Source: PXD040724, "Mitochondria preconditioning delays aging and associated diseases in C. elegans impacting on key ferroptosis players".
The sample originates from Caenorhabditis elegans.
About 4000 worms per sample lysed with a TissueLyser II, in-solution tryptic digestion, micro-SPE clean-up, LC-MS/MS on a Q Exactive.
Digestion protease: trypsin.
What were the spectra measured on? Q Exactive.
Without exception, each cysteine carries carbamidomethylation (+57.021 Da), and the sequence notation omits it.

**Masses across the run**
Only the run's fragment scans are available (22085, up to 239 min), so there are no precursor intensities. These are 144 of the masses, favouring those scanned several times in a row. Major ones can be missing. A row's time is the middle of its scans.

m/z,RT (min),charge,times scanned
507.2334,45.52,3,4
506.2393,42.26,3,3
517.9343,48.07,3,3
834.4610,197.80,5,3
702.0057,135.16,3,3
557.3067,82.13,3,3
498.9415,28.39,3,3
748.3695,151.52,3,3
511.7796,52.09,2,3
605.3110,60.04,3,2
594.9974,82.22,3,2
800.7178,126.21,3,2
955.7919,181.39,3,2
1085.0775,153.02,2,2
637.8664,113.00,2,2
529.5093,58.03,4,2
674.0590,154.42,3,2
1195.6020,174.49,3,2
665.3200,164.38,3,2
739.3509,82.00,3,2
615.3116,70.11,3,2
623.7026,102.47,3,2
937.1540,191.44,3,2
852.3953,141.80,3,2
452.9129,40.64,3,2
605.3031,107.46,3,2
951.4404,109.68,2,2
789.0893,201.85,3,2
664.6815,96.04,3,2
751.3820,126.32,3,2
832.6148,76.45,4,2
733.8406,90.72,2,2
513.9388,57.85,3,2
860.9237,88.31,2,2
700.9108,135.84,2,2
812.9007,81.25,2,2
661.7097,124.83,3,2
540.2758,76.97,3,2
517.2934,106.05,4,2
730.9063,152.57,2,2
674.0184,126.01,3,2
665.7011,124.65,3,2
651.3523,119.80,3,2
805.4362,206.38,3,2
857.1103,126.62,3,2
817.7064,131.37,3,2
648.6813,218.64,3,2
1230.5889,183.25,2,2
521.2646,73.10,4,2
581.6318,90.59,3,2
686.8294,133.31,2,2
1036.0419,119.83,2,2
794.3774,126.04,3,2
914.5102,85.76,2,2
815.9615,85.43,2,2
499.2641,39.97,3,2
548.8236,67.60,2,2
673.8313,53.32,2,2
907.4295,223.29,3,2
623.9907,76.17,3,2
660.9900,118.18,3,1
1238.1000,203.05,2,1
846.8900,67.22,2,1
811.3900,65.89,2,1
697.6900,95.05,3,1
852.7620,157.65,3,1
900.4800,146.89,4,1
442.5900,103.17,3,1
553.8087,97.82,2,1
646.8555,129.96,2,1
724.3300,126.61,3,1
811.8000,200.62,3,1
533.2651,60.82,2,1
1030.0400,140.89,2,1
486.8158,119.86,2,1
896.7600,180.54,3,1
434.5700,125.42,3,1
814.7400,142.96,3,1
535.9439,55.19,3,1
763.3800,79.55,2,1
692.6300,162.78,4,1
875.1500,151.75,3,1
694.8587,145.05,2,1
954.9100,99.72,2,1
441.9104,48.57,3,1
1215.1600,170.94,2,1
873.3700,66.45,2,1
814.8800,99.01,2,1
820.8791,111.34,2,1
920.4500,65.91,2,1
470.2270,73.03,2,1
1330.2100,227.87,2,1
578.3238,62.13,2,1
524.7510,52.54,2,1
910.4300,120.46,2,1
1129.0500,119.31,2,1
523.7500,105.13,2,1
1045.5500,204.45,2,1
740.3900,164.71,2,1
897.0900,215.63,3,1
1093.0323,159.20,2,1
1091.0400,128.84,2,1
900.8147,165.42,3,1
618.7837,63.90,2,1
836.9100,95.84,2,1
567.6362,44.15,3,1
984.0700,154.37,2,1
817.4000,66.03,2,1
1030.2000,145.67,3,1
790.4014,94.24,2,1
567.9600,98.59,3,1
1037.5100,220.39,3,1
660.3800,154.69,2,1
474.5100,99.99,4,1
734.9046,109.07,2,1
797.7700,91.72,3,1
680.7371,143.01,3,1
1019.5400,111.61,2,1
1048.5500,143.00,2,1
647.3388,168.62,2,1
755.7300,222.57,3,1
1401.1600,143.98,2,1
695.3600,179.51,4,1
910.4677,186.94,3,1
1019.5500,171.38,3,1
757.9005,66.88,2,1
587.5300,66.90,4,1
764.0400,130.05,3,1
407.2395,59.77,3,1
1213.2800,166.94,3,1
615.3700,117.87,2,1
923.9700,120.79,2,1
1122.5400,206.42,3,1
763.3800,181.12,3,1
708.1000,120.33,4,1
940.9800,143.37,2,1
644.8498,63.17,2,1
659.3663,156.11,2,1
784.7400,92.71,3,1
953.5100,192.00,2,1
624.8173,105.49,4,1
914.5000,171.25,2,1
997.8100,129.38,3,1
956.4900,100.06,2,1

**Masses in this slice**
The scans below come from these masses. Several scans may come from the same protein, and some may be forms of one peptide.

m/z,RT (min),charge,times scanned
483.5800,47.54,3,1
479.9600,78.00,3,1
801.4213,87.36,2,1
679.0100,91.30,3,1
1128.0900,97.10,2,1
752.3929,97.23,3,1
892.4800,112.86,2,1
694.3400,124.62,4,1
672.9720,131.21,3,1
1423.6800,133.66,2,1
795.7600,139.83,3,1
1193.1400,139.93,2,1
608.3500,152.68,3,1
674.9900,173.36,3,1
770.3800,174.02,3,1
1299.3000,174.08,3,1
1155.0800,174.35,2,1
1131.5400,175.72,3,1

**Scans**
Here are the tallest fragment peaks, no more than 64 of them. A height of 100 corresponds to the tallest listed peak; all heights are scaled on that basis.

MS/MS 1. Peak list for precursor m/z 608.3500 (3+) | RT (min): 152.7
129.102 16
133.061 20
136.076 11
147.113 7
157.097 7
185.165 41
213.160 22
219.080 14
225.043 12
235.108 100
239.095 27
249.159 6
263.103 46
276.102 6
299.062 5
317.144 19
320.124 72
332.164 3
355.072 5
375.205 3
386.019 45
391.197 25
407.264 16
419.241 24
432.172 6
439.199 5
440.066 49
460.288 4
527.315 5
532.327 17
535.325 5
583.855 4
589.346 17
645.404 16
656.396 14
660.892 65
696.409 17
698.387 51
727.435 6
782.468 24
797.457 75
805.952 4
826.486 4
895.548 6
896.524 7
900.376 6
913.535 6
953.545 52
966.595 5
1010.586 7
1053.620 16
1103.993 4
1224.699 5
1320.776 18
Fragment ions: none
Assignment: unidentified

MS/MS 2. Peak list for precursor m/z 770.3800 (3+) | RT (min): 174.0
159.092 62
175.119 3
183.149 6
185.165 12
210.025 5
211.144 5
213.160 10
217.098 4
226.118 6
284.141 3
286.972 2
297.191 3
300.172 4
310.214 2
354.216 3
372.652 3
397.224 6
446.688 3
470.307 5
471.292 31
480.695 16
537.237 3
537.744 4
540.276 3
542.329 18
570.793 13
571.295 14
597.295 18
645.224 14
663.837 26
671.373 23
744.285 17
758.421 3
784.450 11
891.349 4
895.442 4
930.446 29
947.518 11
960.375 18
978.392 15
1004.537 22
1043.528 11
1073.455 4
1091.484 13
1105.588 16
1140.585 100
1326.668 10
Fragment ions: y5 471.292; y6 +A 542.329; y7 +E 671.373; y8 +L 784.450; y9 +Y 947.518; y10 +G 1004.537; y11 +T 1105.588; b6 645.224; b7 +V 744.285; b7++ 372.652; b8 +F 891.349; b9 +S 978.392; b10 +L 1091.484; b9-H2O 960.375; b9-H2O++ 480.695; b10-H2O 1073.455; b10-H2O++ 537.237; int. PAG 226.118
Assignment: HGGDDYVFSLLTGYLEAPAGVK
Conf.: 0.90
Looks chimeric with: VLWPLWFGTYTR (2+, m/z 769.91): y1 175.119; b2 213.160; y4 540.276; y5 597.295; y7 930.446; y8 1043.528; y9 1140.585; y10 1326.668

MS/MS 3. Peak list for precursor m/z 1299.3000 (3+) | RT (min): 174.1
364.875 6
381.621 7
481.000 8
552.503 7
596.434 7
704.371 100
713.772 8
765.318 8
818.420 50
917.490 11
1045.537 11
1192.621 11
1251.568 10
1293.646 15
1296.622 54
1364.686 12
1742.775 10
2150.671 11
Fragment ions: y6 704.371; y7 +N 818.420; y8 +V 917.490; y9 +Q 1045.537; y10 +F 1192.621; y11 +T 1293.646; y12 +A 1364.686; b11 1296.622
Assignment: ELGLHQENDLFPIDNTLSMEYAATFQVNPPTAYR as its M+1 isotope
Conf.: 0.55
Next best: ELGLHQENDLFPIDN[Deamidated]TLSMEYAATFQVNPPTAYR, 0.05
Deamidation and a 13C precursor both add about 1 Da.

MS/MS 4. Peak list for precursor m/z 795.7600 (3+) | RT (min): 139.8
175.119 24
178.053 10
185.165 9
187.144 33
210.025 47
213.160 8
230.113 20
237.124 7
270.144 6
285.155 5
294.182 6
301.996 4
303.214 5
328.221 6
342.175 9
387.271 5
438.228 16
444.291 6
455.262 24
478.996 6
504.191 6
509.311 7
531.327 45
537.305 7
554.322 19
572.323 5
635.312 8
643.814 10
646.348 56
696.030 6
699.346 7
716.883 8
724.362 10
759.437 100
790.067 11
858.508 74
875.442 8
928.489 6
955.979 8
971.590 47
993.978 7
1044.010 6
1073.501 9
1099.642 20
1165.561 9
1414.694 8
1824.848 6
Fragment ions: y1 +R 175.119; y3 +VL 387.271; y4 +G 444.291; y5 +S 531.327; y6 +D 646.348; y7 +L 759.437; y8 +V 858.508; y9 +L 971.590; y10 +Q 1099.642; b4 342.175; b5 +I 455.262; b6 +V 554.322; b10 928.489; b14 1414.694; b5-NH3 438.228; b6-NH3 537.305; int. IV-CO 185.165; int. IV 213.160; int. QT 230.113; int. GNI 285.155
Assignment: AVGNIVTGTDEQTQLVLDSGVLR
Conf.: 0.99

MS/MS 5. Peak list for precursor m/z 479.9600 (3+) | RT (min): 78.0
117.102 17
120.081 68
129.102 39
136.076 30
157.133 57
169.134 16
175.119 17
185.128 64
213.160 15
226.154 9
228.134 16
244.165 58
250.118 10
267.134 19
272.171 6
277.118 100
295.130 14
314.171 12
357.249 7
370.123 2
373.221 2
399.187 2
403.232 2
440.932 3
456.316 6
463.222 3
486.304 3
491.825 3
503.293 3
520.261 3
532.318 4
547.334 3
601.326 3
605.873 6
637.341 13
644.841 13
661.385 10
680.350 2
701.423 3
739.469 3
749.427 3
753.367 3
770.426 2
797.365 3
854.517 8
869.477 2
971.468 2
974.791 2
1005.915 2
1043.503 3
Fragment ions: y2 +PK 244.165; y3 +I 357.249; y4 +V 456.316; y11++ 605.873; b2 +VQ 228.134; b8 869.477; y1-H2O 129.102; y2-H2O 226.154; y10-H2O++ 547.334; y12-NH3++ 661.385
Assignment: VQVEKGDLIVIPK
Conf.: 0.99

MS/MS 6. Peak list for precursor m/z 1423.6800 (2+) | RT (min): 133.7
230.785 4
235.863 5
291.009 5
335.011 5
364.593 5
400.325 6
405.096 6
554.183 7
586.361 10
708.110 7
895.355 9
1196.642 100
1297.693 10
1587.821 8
Fragment ions: y5 586.361; y11 1196.642; y12 +T 1297.693
Assignment: NINTQIEDDSETSTTPPGPFDANLLR as its M+1 isotope
Conf.: 0.45
Next best: NIN[Deamidated]TQIEDDSETSTTPPGPFDANLLR, 0.05; N[Deamidated]INTQIEDDSETSTTPPGPFDANLLR, 0.05
Deamidation and a 13C precursor both add about 1 Da.

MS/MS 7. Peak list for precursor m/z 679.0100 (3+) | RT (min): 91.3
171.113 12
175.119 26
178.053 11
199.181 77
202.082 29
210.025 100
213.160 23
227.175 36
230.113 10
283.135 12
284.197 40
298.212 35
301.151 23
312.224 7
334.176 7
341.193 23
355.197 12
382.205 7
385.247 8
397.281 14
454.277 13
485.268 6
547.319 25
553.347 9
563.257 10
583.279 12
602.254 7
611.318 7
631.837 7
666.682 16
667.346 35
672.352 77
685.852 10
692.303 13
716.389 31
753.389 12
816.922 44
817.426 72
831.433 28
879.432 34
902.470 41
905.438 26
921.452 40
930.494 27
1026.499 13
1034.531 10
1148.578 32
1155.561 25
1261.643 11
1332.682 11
Fragment ions: y3 +GHK 341.193; y4 +L 454.277; y5 +V 553.347; y7 +DY 831.433; y8 +V 930.494; b2 +LL 227.175; b5 +NSG 485.268; y10-NH3 1155.561; a2 199.181
Assignment: LLNSGYNTNQVDYVLGHK
Conf.: 0.90

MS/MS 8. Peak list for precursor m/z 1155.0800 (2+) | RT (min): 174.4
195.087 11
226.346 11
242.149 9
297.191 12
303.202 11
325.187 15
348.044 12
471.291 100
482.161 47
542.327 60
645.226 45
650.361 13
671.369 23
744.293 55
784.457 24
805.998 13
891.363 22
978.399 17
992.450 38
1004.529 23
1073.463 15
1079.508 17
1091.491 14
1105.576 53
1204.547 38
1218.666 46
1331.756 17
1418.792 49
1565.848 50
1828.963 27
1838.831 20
Same neutral mass as scan 2, in a different charge state and at about the same time. Recurring here: scan 2's b9, b10, y5, y6, y7, y8, y10 and y11.
Fragment ions: y3 +GVK 303.202; y5 +PA 471.291; y6 +A 542.327; y7 +E 671.369; y8 +L 784.457; y10 +GY 1004.529; y11 +T 1105.576; y12 +L 1218.666; y13 +L 1331.756; y14 +S 1418.792; y15 +F 1565.848; b2 +HG 195.087; b5 +GDD 482.161; b6 +Y 645.226; b7 +V 744.293; b8 +F 891.363; b9 +S 978.399; b10 +L 1091.491; b11 +L 1204.547; b17 1838.831; b10-H2O 1073.463; int. PAGV 325.187
Assignment: HGGDDYVFSLLTGYLEAPAGVK
Conf.: 0.99

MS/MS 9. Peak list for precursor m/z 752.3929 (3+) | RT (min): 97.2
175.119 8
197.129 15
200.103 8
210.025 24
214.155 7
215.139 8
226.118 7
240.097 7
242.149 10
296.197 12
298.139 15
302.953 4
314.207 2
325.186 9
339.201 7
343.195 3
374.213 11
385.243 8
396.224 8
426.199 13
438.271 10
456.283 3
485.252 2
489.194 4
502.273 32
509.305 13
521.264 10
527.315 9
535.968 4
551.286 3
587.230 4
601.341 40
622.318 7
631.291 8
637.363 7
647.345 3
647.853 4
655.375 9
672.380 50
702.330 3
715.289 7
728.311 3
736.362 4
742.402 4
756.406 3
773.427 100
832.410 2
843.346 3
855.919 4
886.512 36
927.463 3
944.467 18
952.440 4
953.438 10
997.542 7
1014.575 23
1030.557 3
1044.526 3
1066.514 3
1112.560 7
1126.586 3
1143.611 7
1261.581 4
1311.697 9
Fragment ions: y1 +R 175.119; y3 +QA 374.213; y4 +Q 502.273; y5 +V 601.341; y6 +A 672.380; y7 +T 773.427; y8 +L 886.512; y9 +Q 1014.575; y10 +E 1143.611; y12 +PA 1311.697; b2 +LT 215.139; b3 +V 314.207; b4 +A 385.243; b5 +A 456.283; b6 +A 527.315; b7 +Q 655.375; b8 +S 742.402; b10 +SD 944.467; b12 +PA 1112.560; y4-NH3 485.252; y7-NH3 756.406; y9-NH3 997.542; y10-NH3 1126.586; y12-H2O++ 647.345; y16-H2O++ 855.919; y18-NH3++ 927.463; b2-H2O 197.129; b3-H2O 296.197; b5-H2O 438.271; b6-H2O 509.305; b7-H2O 637.363; int. AQ 200.103; int. QL-CO 214.155; int. QL 242.149; int. PAE 298.139; int. QLT-H2O 325.186; int. QLT 343.195; int. PAEQ 426.199; y12-H2O++ 13C 647.853
Assignment: LTVAAAQSSDPAEQLTAVQQAR
Conf.: 0.99
Looks chimeric with: SGAQAIHPGYGFLSENAGFAEK (3+, m/z 751.03): y5 551.286; y6 622.318; y7 736.362; y9 952.440

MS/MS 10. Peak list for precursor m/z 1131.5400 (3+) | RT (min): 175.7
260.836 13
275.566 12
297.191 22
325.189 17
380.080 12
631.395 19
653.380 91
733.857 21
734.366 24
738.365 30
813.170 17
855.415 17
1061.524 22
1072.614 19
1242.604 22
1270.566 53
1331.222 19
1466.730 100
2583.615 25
Fragment ions: y6 738.365; y12++ 733.857; y19++ 1061.524; b11 1270.566; y12++ 13C 734.366
Assignment: VDDGKAYNPYFPGGIISMPQQLFDEGIEYK as its M+1 isotope
Conf.: 0.60

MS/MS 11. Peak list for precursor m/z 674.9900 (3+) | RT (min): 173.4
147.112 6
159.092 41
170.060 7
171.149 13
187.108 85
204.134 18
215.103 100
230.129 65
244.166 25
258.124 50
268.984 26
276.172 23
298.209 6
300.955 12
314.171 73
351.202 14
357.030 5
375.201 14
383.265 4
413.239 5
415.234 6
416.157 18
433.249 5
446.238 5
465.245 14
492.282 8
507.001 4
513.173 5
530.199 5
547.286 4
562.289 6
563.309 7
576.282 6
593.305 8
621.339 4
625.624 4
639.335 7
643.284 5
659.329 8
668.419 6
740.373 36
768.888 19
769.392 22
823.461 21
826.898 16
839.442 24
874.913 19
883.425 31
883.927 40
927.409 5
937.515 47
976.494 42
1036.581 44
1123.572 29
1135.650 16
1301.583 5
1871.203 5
Fragment ions: y1 +K 147.112; y2 +G 204.134; y3 +F 351.202; y4 +N 465.245; y5 +Q 593.305; y6 +F 740.373; y7 +V 839.442; y8 +H 976.494; y9 +F 1123.572; y9++ 562.289; y12++ +WNL 768.888; y14++ +ND 883.425; b2 +AW 258.124; y2-NH3 187.108; y5-NH3 576.282; y14-NH3++ 874.913; a2 230.129; int. NLF 375.201; int. WND 416.157; int. NDWN 530.199; imm. W 159.092; y12++ 13C 769.392; y14++ 13C 883.927
Assignment: AWNDWNLFHVFQNFGK
Conf.: 0.99

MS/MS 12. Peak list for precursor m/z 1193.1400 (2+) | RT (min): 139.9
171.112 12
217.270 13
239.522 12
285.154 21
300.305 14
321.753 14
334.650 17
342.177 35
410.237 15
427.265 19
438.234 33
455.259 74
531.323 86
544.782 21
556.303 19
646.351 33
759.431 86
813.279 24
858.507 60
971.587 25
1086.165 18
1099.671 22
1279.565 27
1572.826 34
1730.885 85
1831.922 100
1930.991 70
Same neutral mass as scan 4, at another charge and at about the same time. Recurring here: scan 4's b4, b5, y5, y6, y7, y8 and y9.
Fragment ions: y5 531.323; y6 +D 646.351; y7 +L 759.431; y8 +V 858.507; y9 +L 971.587; y14 1572.826; y16 +GT 1730.885; y17 +T 1831.922; y18 +V 1930.991; b2 +AV 171.112; b4 +GN 342.177; b5 +I 455.259; y4-NH3 427.265; b5-NH3 438.234; int. GNI 285.154
Assignment: AVGNIVTGTDEQTQLVLDSGVLR
Conf.: 0.99

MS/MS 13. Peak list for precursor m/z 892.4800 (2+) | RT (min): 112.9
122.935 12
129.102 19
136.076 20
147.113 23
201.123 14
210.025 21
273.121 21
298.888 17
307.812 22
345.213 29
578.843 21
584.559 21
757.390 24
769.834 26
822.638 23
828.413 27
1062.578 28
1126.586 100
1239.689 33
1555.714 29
Fragment ions: y1 +K 147.113; y6 757.390; y7 +A 828.413; y10 +GQL 1126.586; y11 +L 1239.689; y1-H2O 129.102; imm. Y 136.076
Assignment: ITTTQLGQLAGVQYYK
Conf.: 0.90

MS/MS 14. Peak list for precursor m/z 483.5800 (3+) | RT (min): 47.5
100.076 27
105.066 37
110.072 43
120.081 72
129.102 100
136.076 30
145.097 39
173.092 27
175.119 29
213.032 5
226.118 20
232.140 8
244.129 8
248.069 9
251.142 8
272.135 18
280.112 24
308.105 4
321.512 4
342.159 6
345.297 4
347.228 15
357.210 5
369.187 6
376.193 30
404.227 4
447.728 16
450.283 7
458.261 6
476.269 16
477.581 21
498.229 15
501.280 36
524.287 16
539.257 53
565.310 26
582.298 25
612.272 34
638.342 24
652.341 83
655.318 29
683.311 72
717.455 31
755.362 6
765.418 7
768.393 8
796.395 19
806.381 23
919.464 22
Fragment ions: none
Assignment: none found
Several fragments fit a peptide of similar m/z: RDPENAILYSNR (3+, m/z 483.25): y1 175.119; b2 272.135; b3 369.187; y3 376.193; b4 498.229; y4 539.257; b5 612.272; y5 652.341; b6 683.311; b7 796.395

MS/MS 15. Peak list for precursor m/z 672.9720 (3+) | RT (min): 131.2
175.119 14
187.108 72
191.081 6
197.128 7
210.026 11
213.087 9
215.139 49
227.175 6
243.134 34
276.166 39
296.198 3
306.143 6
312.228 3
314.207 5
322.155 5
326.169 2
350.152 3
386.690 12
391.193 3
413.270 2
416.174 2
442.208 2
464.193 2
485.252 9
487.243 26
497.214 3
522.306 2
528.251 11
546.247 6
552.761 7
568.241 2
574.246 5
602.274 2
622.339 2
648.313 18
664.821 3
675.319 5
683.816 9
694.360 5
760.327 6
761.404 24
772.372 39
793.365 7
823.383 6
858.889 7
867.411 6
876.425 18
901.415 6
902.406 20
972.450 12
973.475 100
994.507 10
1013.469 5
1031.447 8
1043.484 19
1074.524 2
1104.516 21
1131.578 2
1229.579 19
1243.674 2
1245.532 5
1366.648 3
Fragment ions: y1 +R 175.119; y2 +T 276.166; y3 +D 391.193; y4 +H 528.251; y5 +F 675.319; y6 +P 772.372; y6++ 386.690; y7 +E 901.415; y8 +A 972.450; y9 +A 1043.484; y11++ +HW 683.816; b11 1245.532; y7-H2O++ 442.208; a2 187.108; int. SAF 306.143; int. AFM 350.152; int. FMH 416.174; int. PFHD 497.214
Assignment: DVSAFMHWAAEPFHDTR
Conf.: 0.99
Looks chimeric with: EIMPDLYFYR (2+, m/z 673.83): b2 243.134; y3 485.252; y4 648.313; y6 876.425; y7 973.475; y8 1104.516

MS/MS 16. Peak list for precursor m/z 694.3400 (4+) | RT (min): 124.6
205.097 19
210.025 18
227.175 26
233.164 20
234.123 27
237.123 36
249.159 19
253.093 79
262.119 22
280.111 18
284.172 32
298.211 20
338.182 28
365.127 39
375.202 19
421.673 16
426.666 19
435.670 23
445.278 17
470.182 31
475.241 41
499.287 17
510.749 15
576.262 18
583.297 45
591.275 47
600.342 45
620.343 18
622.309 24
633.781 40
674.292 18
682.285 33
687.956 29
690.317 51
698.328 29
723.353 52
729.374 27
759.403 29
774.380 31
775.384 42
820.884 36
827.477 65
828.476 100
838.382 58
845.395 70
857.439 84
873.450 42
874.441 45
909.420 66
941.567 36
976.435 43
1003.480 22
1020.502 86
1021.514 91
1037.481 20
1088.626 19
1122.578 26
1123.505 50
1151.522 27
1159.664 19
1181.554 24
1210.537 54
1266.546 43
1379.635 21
Fragment ions: none
Assignment: no peptide assigned

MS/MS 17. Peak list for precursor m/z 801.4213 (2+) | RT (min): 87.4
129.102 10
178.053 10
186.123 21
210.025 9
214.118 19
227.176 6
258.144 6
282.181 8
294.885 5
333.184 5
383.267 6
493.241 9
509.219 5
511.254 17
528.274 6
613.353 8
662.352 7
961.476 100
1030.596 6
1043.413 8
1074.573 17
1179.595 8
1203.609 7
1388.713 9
Fragment ions: y6 662.352; y9 +PMA 961.476; y10 +L 1074.573; y14 1388.713; b2 +NV 214.118; b6 528.274; y1-H2O 129.102; y2-NH3 258.144; b6-NH3 511.254; a2 186.123; int. LL 227.176
Assignment: NVGGSLLPMASNSVQK
Conf.: 0.90

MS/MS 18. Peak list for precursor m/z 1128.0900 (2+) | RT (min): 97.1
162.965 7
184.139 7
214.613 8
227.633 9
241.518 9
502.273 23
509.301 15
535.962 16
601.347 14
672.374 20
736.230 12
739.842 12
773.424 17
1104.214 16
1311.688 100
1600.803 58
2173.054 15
The same neutral mass as scan 9, in a different charge state and at about the same time. Recurring here: scan 9's y4, y5, y6, y7 and y12.
Fragment ions: y4 502.273; y5 +V 601.347; y6 +A 672.374; y7 +T 773.424; y12 1311.688; y15 +SSD 1600.803; b6-H2O 509.301
Assignment: LTVAAAQSSDPAEQLTAVQQAR
Conf.: 0.90

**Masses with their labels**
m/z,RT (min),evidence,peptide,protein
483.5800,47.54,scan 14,unknown,-
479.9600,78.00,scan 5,VQVEKGDLIVIPK,T01D1.4
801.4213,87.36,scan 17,NVGGSLLPMASNSVQK,tofu-6
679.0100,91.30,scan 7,LLNSGYNTNQVDYVLGHK,pqn-22
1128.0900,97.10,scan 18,LTVAAAQSSDPAEQLTAVQQAR,ima-3
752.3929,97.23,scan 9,LTVAAAQSSDPAEQLTAVQQAR,ima-3
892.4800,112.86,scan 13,ITTTQLGQLAGVQYYK,T01D1.4
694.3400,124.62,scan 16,unknown,-
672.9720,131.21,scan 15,DVSAFMHWAAEPFHDTR,cyc-1
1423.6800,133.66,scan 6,NINTQIEDDSETSTTPPGPFDANLLR as its M+1 isotope (only a guess),"ima-3, if the peptide is right"
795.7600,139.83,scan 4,AVGNIVTGTDEQTQLVLDSGVLR,ima-3
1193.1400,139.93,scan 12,AVGNIVTGTDEQTQLVLDSGVLR,ima-3
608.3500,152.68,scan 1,unknown,-
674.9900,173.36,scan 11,AWNDWNLFHVFQNFGK,tofu-6
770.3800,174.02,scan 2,HGGDDYVFSLLTGYLEAPAGVK,cyc-1
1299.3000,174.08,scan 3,ELGLHQENDLFPIDNTLSMEYAATFQVNPPTAYR as its M+1 isotope (uncertain),"W09H1.5, if the peptide is right"
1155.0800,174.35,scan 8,HGGDDYVFSLLTGYLEAPAGVK,cyc-1
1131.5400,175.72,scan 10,VDDGKAYNPYFPGGIISMPQQLFDEGIEYK as its M+1 isotope (uncertain),"cyc-1, if the peptide is right"

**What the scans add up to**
- Scans 2, 8 and 15: 2 peptides of Cytochrome c domain-containing protein (cyc-1, Q18853). These scans cover residues 157-178 and 221-237 of its 285 residues. Scan 10 may belong here too.
- Scans 4, 9, 12 and 18: 2 peptides of Importin subunit alpha-3 (ima-3, Q19969). These scans cover residues 69-90 and 300-322 of its 514 residues. Scan 6 may belong here too.
- Scans 5 and 13: 2 peptides of Probable inactive acireductone dioxygenase 1 (T01D1.4, P91416). These scans cover residues 26-41 and 118-130 of its 159 residues.
- Scans 11 and 17: 2 peptides of Embryonic developmental protein tofu-6 (tofu-6, Q09293). These scans cover residues 23-38 and 92-107 of its 367 residues.